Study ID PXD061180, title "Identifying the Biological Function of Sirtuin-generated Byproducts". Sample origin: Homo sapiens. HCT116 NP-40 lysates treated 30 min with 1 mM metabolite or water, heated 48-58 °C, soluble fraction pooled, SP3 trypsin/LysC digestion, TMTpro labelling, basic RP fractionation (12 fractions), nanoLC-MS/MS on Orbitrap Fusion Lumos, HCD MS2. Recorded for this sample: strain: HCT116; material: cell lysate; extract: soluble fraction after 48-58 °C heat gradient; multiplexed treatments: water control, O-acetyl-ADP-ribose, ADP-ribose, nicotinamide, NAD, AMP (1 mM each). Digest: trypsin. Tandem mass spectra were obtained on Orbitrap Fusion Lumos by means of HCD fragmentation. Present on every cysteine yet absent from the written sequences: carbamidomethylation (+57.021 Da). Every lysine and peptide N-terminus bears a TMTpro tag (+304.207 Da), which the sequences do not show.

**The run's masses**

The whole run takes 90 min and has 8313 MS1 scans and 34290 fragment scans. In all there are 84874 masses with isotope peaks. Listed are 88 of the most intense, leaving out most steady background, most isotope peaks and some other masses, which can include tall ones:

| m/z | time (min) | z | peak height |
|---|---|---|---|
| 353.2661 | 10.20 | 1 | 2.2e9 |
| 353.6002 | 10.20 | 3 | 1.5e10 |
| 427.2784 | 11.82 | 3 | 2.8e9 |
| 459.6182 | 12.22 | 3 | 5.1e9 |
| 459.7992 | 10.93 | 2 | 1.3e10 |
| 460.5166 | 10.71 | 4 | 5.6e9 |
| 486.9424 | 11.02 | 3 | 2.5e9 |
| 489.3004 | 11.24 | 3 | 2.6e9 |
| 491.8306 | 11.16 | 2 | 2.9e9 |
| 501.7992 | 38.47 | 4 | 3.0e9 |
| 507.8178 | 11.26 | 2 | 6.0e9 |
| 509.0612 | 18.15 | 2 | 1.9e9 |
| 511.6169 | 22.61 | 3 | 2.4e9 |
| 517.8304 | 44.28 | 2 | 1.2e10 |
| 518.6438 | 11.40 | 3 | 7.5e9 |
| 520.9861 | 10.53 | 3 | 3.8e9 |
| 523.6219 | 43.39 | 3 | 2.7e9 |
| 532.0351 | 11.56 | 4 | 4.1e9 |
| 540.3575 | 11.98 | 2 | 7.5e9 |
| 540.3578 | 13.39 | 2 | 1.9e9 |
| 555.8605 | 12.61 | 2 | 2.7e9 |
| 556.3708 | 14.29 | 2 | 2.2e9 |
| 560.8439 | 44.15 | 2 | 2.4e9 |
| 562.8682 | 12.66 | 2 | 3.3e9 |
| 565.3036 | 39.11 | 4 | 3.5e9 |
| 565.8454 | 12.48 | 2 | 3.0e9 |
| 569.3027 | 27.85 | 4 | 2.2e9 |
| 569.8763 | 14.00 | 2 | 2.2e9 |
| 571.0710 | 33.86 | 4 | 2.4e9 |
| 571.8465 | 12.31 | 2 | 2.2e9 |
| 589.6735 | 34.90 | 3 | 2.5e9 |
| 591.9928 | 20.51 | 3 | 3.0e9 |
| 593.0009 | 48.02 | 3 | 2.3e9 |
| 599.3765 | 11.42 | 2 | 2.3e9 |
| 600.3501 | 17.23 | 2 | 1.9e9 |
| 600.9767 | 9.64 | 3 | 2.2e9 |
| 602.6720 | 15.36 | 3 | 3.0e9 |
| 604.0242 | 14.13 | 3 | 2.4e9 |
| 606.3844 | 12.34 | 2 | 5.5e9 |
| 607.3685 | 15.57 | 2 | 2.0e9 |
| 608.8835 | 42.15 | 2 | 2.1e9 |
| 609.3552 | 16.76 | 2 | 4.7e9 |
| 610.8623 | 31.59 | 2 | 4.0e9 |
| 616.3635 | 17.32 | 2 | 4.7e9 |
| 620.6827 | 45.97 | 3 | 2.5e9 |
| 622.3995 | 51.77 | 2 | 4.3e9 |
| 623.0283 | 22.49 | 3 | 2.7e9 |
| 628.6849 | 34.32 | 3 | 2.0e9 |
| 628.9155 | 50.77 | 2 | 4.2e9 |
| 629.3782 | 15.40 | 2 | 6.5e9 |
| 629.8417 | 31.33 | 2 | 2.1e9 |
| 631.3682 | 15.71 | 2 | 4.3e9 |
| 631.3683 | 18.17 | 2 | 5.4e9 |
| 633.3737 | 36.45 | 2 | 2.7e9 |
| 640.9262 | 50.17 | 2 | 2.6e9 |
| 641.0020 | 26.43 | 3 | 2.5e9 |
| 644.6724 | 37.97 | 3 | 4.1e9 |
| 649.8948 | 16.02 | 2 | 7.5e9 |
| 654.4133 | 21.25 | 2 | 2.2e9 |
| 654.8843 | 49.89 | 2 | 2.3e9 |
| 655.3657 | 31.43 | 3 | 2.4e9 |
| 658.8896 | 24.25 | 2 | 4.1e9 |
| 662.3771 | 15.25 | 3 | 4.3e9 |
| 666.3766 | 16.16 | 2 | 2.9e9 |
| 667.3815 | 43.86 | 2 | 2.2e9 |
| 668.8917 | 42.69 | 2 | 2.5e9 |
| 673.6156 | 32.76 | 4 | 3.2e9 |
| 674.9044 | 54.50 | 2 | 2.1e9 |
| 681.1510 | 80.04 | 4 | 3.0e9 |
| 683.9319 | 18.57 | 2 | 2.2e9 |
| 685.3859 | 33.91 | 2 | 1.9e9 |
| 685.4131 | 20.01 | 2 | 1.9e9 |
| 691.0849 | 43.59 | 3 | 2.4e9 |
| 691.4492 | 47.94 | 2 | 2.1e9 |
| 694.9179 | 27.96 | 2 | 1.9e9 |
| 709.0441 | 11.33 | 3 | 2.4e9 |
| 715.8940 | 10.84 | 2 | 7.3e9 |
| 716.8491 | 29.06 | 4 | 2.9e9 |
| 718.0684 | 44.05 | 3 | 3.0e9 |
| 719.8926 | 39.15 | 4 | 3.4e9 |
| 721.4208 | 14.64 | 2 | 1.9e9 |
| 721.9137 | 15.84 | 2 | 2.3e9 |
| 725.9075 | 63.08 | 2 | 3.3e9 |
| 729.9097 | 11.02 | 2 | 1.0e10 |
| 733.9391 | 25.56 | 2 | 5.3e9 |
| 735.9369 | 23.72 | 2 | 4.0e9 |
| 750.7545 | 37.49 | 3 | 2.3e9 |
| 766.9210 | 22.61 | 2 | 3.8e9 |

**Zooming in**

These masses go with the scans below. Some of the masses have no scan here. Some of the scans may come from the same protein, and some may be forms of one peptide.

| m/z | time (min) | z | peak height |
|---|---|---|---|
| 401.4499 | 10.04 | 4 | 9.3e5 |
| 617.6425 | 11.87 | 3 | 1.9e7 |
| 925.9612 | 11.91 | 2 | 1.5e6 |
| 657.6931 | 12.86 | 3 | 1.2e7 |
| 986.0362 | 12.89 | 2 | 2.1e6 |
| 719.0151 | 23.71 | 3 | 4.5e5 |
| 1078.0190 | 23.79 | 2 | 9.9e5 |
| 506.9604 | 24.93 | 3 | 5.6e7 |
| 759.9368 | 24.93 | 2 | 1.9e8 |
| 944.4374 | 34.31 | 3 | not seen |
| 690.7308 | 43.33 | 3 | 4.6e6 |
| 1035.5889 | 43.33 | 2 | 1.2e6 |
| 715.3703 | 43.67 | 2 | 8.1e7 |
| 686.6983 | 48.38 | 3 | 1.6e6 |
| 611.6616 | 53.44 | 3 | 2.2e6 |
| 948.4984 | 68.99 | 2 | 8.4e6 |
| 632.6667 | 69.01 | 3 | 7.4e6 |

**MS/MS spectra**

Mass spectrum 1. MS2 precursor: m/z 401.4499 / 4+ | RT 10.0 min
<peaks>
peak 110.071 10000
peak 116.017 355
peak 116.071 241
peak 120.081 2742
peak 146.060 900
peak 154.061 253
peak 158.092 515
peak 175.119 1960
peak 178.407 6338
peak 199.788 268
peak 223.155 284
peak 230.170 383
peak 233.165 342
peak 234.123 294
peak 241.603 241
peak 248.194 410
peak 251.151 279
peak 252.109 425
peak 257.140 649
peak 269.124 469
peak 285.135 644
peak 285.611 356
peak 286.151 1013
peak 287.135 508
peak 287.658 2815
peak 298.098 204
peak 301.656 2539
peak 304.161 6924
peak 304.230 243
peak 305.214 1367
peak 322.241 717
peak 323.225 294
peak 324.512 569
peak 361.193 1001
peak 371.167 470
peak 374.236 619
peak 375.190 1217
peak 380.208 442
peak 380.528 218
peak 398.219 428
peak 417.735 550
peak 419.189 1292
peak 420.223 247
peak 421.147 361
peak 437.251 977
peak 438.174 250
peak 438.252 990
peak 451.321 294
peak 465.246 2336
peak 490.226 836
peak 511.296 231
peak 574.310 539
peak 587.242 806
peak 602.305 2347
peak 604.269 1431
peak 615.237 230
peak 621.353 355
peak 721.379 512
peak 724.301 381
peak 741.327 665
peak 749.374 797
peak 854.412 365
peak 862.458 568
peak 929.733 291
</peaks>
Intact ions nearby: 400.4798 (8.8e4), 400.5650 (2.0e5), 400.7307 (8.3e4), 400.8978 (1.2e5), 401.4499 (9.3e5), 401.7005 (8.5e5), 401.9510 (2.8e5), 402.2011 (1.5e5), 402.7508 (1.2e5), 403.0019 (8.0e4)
Match: CHFIHNADER
Estimated confidence: confident
Not ruled out: none
From: mRNA decay activator protein ZFP36L2 (ZFP36L2, P47974)
Annotation:
  110.071 immonium H
  304.161 y2
  120.081 immonium F
  301.656 b2^2
  602.305 b2
  465.246 b1
  175.119 y1
  604.269 y5
  305.214 cleaved tag
  419.189 y3
  375.190 b3^2
  286.151 y2-18
  437.251 a1
  490.226 y4
  587.242 y5-17
  749.374 b3
  741.327 y6
  257.140 int HF-28
  285.135 int HF
  862.458 b4
  574.310 a2
  158.092 y1-17
  721.379 a3
  287.135 y2-17
  371.167 y6^2
  398.219 int HFI
  252.109 int HN
  724.301 y6-17
  854.412 y7
  223.155 int IH-28
  251.151 int IH
  438.174 int HNAD

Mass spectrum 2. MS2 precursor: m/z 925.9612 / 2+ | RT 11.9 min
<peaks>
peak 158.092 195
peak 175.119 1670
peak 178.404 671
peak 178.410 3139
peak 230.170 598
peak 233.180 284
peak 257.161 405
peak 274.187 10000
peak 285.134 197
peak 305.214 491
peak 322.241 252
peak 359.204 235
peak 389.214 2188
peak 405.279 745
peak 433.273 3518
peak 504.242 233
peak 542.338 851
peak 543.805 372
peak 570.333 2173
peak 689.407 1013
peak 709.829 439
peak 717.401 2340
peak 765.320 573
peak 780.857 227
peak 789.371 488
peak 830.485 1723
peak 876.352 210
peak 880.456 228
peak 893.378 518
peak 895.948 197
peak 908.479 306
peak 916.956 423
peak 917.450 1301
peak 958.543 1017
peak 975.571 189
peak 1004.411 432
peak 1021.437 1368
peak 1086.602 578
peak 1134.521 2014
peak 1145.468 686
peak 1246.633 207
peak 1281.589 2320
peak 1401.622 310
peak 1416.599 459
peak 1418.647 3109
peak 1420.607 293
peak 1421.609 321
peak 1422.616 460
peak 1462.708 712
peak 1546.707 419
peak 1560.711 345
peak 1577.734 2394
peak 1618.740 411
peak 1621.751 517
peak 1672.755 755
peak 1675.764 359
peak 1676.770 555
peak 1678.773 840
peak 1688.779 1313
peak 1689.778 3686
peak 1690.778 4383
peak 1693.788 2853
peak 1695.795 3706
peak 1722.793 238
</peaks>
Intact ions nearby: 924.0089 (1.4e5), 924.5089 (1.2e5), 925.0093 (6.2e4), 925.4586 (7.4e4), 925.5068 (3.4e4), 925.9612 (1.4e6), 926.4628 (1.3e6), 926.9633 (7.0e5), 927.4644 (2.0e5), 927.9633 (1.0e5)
Match: QHFIQQCTDDVR
Estimated confidence: confident
Not ruled out: none
From: Coactosin-like protein (COTL1, Q14019)
Annotation:
  274.187 y2
  433.273 b1
  1418.647 y11
  1577.734 b10
  717.401 b3
  1281.589 y10
  389.214 y3
  570.333 b2
  1134.521 y9
  830.485 b4
  175.119 y1
  1021.437 y8
  917.450 parent-17^2
  958.543 b5
  689.407 a3
  542.338 a2
  405.279 a1
  1462.708 b9
  1086.602 b6
  765.320 y6
  893.378 y7
  305.214 cleaved tag
  789.371 b10^2
  709.829 y11^2
  1004.411 y8-17
  916.956 parent-18^2
  257.161 y2-17
  543.805 b6^2
  1560.711 b10-17
  1401.622 y11-17
  504.242 y4
  780.857 b10-17^2
  876.352 y7-17
  1246.633 b7
  285.134 int HF
  158.092 y1-17

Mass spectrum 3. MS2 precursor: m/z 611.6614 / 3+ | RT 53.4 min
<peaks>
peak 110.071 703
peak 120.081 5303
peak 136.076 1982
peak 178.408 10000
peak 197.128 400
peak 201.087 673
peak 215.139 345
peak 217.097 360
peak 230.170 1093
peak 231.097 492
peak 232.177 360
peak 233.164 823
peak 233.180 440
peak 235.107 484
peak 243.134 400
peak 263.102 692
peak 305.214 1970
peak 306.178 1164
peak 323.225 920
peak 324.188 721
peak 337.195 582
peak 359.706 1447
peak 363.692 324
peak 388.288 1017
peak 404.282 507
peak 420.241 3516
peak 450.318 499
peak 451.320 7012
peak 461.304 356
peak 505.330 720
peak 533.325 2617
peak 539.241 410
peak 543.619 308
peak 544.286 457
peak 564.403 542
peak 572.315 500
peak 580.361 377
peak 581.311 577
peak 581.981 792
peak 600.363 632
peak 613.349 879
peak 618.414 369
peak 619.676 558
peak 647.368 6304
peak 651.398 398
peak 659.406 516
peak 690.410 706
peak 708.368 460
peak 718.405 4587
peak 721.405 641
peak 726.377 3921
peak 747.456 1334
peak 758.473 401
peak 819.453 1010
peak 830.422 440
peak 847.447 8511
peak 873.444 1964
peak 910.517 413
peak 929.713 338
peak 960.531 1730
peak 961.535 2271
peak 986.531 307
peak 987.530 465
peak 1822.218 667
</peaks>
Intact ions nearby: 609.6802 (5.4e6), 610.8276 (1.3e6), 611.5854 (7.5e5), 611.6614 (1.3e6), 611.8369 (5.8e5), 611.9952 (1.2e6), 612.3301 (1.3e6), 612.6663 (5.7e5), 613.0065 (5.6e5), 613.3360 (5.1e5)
Match: DLNAELFDCK
Estimated confidence: confident
Not ruled out: none
From: Leucine-rich repeat transmembrane protein FLRT3 (FLRT3, Q9NZU0)
Annotation:
  847.447 b5
  451.320 y1
  647.368 b3
  120.081 immonium F
  718.405 b4
  726.377 y3
  420.241 b1
  533.325 b2
  305.214 cleaved tag
  873.444 y4
  960.531 b6
  306.178 y2^2
  819.453 a5
  505.330 a2
  690.410 a4
  263.102 int FD
  201.087 int AE
  235.107 int FD-28
  708.368 y3-18
  830.422 b5-17
  243.134 int EL
  215.139 int EL-28
  363.692 y3^2
  986.531 y5

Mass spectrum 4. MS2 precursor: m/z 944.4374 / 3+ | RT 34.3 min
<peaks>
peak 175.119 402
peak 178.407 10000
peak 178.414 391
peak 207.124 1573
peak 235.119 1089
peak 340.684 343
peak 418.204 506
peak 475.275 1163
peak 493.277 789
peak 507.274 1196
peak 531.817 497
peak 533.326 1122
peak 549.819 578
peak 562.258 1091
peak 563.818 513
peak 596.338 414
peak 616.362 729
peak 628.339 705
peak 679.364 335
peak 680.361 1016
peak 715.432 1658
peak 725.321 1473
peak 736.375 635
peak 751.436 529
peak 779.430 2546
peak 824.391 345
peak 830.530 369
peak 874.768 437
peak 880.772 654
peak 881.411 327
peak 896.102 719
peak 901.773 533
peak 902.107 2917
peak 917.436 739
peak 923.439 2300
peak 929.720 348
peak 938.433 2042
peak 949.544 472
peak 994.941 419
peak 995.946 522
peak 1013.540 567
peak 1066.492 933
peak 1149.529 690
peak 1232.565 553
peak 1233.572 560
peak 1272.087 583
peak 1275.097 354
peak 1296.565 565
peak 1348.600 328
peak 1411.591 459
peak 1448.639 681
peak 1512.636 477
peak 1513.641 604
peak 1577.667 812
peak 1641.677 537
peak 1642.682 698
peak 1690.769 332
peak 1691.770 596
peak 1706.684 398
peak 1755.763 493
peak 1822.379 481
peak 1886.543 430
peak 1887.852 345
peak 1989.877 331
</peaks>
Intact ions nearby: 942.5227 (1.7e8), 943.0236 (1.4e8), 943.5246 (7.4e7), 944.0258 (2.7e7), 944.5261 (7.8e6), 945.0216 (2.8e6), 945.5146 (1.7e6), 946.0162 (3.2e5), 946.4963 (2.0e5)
Match: LDM(+15.99)VPHLETDM(+31.99)MQGGVYGSGGER
Estimated confidence: possible
Not ruled out: LDM(+15.99)VPHLETDMM(+31.99)QGGVYGSGGER (possible)
The peaks do not settle the modification site.
From: A-kinase anchor protein 8-like (AKAP8L, Q9ULX6)
Annotation (best match):
  779.430 b4
  938.433 y10
  715.432 b4-64
  725.321 y7
  507.274 b6^2
  533.326 b2
  562.258 y6
  680.361 b3
  1066.492 y11
  616.362 b3-64
  628.339 b8^2
  736.375 b10^2
  1013.540 b6
  751.436 a4
  995.946 b15-17^2
  563.818 b7^2
  418.204 y4
  949.544 b6-64
  175.119 y1
  824.391 y8
  881.411 y9

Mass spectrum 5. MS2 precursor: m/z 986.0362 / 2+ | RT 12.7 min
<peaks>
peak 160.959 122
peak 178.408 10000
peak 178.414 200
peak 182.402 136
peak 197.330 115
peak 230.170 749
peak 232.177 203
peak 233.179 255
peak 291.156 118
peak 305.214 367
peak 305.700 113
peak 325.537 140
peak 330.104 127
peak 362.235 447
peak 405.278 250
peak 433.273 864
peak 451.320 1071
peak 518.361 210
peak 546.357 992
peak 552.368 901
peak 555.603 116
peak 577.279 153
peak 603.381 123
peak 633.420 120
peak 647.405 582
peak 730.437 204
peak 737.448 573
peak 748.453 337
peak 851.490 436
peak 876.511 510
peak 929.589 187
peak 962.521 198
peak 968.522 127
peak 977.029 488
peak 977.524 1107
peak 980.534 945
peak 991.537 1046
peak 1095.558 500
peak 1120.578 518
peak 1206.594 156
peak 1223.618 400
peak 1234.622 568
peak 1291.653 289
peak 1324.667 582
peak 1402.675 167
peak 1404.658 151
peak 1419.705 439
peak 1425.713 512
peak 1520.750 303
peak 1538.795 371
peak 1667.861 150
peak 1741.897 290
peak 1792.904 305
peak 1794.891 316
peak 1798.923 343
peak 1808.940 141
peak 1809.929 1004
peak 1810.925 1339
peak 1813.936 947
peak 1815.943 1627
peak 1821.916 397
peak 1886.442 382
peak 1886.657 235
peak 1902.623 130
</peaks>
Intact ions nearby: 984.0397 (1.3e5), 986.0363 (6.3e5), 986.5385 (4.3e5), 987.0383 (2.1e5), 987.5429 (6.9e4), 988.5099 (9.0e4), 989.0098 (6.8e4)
Match: GALTTQDENGQTK
Estimated confidence: confident
Not ruled out: none
From: A-kinase anchor protein 8-like (AKAP8L, Q9ULX6)
Annotation:
  977.524 parent-17^2
  451.320 y1
  991.537 b7
  546.357 b3
  980.534 y6
  552.368 y2
  433.273 b2
  647.405 b4
  1324.667 y9
  737.448 y4
  1234.622 b9
  1120.578 b8
  1425.713 y10
  876.511 b6
  1095.558 y7
  977.029 parent-18^2
  362.235 b1
  1419.705 b11
  851.490 y5
  1223.618 y8
  1538.795 y11
  305.214 cleaved tag
  748.453 b5
  1520.750 b12
  1291.653 b10
  405.278 a2
  518.361 a3
  730.437 b5-18
  962.521 y6-18
  1402.675 b11-17
  1206.594 y8-17

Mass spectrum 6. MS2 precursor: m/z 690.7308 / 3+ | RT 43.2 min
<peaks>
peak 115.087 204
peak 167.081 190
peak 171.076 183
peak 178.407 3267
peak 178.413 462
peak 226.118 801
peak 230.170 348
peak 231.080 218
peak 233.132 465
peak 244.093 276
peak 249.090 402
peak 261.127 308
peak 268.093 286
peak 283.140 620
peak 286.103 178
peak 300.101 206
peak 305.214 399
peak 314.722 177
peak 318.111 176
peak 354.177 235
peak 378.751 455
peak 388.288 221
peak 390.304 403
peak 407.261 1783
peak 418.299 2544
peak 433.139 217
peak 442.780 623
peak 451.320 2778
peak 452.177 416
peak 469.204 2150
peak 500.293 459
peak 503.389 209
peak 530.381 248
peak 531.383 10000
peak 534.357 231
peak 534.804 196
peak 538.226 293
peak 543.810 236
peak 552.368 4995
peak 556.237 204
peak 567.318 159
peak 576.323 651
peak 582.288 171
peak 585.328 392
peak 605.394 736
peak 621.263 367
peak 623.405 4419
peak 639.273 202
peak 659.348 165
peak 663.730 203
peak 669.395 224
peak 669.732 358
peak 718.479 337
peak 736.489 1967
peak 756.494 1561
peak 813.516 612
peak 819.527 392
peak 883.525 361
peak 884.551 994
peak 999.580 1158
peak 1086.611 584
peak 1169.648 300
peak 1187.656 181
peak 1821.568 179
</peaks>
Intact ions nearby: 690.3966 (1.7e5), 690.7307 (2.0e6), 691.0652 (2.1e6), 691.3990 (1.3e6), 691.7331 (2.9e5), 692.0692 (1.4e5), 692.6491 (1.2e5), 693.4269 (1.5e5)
Match: IIPQGADSTM(+15.99)LATK
Estimated confidence: confident
Not ruled out: none
From: Nuclear pore complex protein Nup214 (NUP214, P35658)
Annotation:
  531.383 b2
  552.368 y2
  623.405 y3
  451.320 y1
  418.299 b1
  469.204 int PQGAD
  736.489 y4
  756.494 b4
  999.580 b7
  884.551 b6
  226.118 int PQ
  605.394 y3-18
  283.140 int PQG
  813.516 b5
  1086.611 b8
  233.132 int M(+15.99)L-28
  390.304 a1
  249.090 int TM(+15.99)
  305.214 cleaved tag
  819.527 y5-64
  883.525 y5
  669.732 parent-64^3 iso1
  718.479 y4-18
  261.127 int M(+15.99)L
  1169.648 b9-18
  244.093 int GAD
  354.177 int PQGA
  534.357 y2-18
  669.395 parent-64^3
  231.080 int TM(+15.99)-18
  503.389 a2
  556.237 int PQGADS
  1187.656 b9

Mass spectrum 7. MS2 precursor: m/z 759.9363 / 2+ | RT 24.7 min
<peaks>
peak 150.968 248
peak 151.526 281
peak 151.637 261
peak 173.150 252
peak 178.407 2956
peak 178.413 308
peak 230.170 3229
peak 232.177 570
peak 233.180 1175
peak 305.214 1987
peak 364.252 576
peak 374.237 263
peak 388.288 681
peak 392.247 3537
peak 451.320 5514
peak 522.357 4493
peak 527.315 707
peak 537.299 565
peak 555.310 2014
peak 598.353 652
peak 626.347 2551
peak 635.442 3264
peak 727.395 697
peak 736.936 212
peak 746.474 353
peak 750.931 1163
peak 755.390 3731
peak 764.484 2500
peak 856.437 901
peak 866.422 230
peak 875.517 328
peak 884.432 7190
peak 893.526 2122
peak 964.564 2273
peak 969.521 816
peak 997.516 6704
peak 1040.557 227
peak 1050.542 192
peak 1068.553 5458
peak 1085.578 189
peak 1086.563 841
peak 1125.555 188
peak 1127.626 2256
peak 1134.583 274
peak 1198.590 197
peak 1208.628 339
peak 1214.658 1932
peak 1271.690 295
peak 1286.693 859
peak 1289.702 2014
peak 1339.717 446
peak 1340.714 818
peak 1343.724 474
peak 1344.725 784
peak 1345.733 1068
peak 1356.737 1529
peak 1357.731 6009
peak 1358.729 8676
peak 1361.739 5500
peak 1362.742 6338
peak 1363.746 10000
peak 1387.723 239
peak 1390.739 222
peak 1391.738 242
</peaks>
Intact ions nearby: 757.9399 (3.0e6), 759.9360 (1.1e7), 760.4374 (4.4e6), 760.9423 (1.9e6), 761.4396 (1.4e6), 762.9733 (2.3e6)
Match: SYAEELAK
Estimated confidence: confident
Not ruled out: none
From: Very-long-chain 3-oxoacyl-CoA reductase (HSD17B12, Q53GQ0)
Annotation:
  884.432 b5
  997.516 b6
  451.320 y1
  1068.553 b7
  522.357 y2
  755.390 b4
  392.247 b1
  635.442 y3
  626.347 b3
  764.484 y4
  964.564 y6
  1127.626 y7
  893.526 y5
  555.310 b2
  305.214 cleaved tag
  750.931 parent-18^2
  856.437 a5
  969.521 a6
  527.315 a2
  727.395 a4
  598.353 a3
  364.252 a1
  537.299 b2-18
  746.474 y4-18
  875.517 y5-18
  374.237 y4-17^2
  866.422 b5-18
  1040.557 a7
  1050.542 b7-18

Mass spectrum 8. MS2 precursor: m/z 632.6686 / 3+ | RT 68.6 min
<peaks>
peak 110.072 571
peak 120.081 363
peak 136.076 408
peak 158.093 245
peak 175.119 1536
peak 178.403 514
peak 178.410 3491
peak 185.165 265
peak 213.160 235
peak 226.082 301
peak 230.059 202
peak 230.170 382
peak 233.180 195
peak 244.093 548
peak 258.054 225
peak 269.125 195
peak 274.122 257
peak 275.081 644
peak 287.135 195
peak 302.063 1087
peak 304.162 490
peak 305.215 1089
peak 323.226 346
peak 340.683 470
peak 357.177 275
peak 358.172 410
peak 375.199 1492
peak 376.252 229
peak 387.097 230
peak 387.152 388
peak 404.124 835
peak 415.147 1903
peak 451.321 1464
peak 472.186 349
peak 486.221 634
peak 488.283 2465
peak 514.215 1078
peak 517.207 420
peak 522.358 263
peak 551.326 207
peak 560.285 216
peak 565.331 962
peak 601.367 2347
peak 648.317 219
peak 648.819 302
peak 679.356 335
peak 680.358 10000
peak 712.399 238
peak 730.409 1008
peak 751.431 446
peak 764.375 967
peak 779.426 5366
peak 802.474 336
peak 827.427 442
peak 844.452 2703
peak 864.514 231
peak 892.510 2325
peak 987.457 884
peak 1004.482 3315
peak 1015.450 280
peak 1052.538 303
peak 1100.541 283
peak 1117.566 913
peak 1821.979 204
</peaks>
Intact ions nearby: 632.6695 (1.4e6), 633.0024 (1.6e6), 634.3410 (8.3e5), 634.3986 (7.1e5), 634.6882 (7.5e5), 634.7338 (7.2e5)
Match: PYDVLCNEIIAER
Estimated confidence: confident
Not ruled out: none
From: SH2 domain-containing protein 4A (SH2D4A, Q9H788)
Annotation:
  680.358 b3
  779.426 b4
  1004.482 y8
  844.452 y7
  488.283 y4
  601.367 y5
  892.510 b5
  175.119 y1
  375.199 y3
  305.215 cleaved tag
  730.409 y6
  565.331 b2
  1117.566 y9
  987.457 y8-17
  404.124 int CNE
  275.081 int CN
  244.093 int NE
  304.162 y2
  751.431 a4
  827.427 y7-17
  517.207 int LCNE
  358.172 y3-17
  136.076 immonium Y
  1052.538 b6
  226.082 int NE-18
  1100.541 y9-17
  357.177 int NEI
  185.165 int VL-28
  274.122 int LC
  158.093 y1-17
  712.399 y6-18
  213.160 int VL
  864.514 a5
  287.135 y2-17

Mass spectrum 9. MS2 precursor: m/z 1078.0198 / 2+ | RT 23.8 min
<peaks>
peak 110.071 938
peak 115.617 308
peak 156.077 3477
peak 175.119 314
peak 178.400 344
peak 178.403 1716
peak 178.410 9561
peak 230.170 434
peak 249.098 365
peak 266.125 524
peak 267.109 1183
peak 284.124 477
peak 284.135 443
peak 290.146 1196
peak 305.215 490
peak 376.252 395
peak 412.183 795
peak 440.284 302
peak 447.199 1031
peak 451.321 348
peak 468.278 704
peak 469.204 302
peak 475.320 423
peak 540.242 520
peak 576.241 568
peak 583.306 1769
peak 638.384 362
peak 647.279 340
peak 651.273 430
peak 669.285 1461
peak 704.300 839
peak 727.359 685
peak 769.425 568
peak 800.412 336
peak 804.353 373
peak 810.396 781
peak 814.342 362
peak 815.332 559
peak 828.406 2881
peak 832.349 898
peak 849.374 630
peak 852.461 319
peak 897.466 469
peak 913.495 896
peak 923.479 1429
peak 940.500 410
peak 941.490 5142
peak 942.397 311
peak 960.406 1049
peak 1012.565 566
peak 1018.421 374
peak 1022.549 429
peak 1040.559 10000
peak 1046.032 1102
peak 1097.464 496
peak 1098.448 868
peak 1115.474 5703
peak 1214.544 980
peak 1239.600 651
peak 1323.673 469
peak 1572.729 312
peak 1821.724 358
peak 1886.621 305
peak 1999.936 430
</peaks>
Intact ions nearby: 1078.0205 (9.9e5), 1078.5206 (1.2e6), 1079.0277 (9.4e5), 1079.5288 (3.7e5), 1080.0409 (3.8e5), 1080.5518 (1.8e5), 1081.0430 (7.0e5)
Match: YDGSTIVPGEQGAEYQH
Estimated confidence: confident
Not ruled out: none
From: Coactosin-like protein (COTL1, Q14019)
Annotation:
  1040.559 b7
  1115.474 y10
  941.490 b6
  156.077 y1
  828.406 b5
  583.306 b2
  923.479 b6-18
  267.109 y2-17
  447.199 y3
  1214.544 y11
  110.071 immonium H
  913.495 a6
  1098.448 y10-17
  704.300 y6
  412.183 int PGEQ
  810.396 b5-18
  468.278 b1
  727.359 b4
  576.241 y4
  1012.565 a7
  815.332 y7-17
  266.125 y2-18
  540.242 int PGEQGA
  1097.464 y10-18
  305.215 cleaved tag
  284.124 int PGE
  1323.673 b10
  284.135 y2
  1022.549 b7-18
  1018.421 y9
  814.342 y7-18
  647.279 y5
  800.412 a5
  1572.729 y15
  440.284 a1
  469.204 int PGEQG

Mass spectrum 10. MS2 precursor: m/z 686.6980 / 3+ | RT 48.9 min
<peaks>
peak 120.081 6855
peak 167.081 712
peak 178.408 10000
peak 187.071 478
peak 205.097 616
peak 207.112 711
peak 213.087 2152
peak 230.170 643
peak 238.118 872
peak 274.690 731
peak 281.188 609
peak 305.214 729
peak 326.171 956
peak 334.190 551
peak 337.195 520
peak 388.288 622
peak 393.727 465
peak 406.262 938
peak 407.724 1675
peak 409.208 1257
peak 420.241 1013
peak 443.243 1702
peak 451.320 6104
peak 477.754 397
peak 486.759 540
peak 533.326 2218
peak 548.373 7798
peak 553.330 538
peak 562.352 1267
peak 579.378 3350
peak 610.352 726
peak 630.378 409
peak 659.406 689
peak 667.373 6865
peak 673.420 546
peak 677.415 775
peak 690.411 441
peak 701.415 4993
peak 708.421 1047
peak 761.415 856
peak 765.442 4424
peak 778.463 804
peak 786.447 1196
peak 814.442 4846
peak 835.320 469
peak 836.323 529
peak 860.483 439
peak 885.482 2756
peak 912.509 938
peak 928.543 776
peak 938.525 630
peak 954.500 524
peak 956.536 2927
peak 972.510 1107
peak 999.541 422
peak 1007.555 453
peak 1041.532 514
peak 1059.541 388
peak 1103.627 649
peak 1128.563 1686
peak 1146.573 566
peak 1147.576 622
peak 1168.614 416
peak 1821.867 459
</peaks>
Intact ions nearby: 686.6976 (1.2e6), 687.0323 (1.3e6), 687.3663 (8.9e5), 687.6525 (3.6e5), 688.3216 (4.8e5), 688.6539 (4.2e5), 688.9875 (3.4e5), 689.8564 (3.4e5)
Match: TFGGFASSSFGEQK
Estimated confidence: confident
Not ruled out: none
From: Nuclear pore complex protein Nup214 (NUP214, P35658)
Annotation:
  667.373 b4
  120.081 immonium F
  451.320 y1
  814.442 b5
  765.442 y4
  579.378 y2
  885.482 b6
  1128.563 b9-18
  562.352 y2-17
  786.447 a5
  972.510 b7
  708.421 y3
  912.509 y5
  406.262 b1
  305.214 cleaved tag
  610.352 b3
  1147.576 b9 iso1
  205.097 int FG
  1146.573 b9
  553.330 b2
  954.500 b7-18
  1041.532 b8-18
  187.071 int GE
  690.411 y3-18
  999.541 y6
  1059.541 b8

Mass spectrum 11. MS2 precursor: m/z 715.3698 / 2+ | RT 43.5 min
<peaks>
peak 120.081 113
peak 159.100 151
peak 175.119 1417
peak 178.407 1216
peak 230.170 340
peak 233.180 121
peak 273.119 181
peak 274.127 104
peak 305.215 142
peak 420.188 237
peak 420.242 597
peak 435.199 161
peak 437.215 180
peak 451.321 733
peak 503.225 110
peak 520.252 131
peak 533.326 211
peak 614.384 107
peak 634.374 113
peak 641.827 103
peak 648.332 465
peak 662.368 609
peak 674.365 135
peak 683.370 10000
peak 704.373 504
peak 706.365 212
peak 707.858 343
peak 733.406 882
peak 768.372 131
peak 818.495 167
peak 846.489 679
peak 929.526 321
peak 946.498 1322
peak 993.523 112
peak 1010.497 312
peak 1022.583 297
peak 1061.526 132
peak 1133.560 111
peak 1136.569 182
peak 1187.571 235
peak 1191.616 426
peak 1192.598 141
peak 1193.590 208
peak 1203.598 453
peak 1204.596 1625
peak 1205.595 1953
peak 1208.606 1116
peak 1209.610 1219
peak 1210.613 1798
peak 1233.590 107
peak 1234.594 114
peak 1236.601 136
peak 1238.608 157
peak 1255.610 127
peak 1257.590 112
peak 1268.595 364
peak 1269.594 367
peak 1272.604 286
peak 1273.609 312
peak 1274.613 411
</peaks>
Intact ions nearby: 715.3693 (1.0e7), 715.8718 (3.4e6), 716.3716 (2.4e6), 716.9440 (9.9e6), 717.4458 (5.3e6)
Match: DLEALM(+15.99)FDR
Estimated confidence: confident
Not ruled out: none
From: Phosphoglucomutase-1 (PGM1, P36871)
Annotation:
  683.370 parent-64^2
  175.119 y1
  946.498 y8-64
  733.406 b4
  846.489 b5
  662.368 b3
  420.242 b1
  704.373 y6-64
  1191.616 b8-64
  929.526 b6-64
  1010.497 y8
  420.188 y3-17
  706.365 parent-18^2
  533.326 b2
  273.119 y2-17
  437.215 y3
  818.495 a5
  305.215 cleaved tag
  768.372 y6
  520.252 y4-64
  1255.610 b8
  634.374 a3
  120.081 immonium F
  993.523 b6

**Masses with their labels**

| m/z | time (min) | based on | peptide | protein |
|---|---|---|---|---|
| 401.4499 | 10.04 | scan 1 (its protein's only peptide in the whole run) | CHFIHNADER | ZFP36L2 (rests on one peptide) |
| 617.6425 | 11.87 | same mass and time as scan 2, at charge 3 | QHFIQQCTDDVR | COTL1 |
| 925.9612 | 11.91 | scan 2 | QHFIQQCTDDVR | COTL1 |
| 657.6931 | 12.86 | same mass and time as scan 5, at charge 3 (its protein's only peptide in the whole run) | GALTTQDENGQTK | AKAP8L (rests on one peptide) |
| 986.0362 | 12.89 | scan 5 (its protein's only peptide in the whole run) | GALTTQDENGQTK | AKAP8L (rests on one peptide) |
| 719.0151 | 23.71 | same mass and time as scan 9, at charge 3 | YDGSTIVPGEQGAEYQH | COTL1 |
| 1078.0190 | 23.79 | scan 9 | YDGSTIVPGEQGAEYQH | COTL1 |
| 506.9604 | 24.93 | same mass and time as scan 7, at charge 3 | SYAEELAK | HSD17B12 |
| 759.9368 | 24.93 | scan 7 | SYAEELAK | HSD17B12 |
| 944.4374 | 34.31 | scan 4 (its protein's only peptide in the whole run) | LDM(+15.99)VPHLETDM(+31.99)MQGGVYGSGGER (site uncertain) | AKAP8L (rests on one peptide) |
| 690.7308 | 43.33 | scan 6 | IIPQGADSTM(+15.99)LATK | NUP214 |
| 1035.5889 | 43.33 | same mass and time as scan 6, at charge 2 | IIPQGADSTM(+15.99)LATK | NUP214 |
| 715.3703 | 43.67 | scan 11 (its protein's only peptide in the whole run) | DLEALM(+15.99)FDR | PGM1 (rests on one peptide) |
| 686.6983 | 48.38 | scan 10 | TFGGFASSSFGEQK | NUP214 |
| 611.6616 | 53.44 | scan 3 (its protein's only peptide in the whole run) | DLNAELFDCK | FLRT3 (rests on one peptide) |
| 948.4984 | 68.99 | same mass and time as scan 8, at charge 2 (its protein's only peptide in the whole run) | PYDVLCNEIIAER | SH2D4A (rests on one peptide) |
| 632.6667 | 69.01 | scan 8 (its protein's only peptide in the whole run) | PYDVLCNEIIAER | SH2D4A (rests on one peptide) |

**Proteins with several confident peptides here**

- Scans 2 and 9: 2 peptides of Coactosin-like protein (COTL1, Q14019). These scans cover residues 31-57 of its 142 residues.
- Scans 4 and 5: 2 peptides of A-kinase anchor protein 8-like (AKAP8L, Q9ULX6). These scans cover residues 99-121 and 350-362 of its 646 residues.
- Scans 6 and 10: 2 peptides of Nuclear pore complex protein Nup214 (NUP214, P35658). These scans cover residues 1060-1073 and 1929-1942 of its 2090 residues.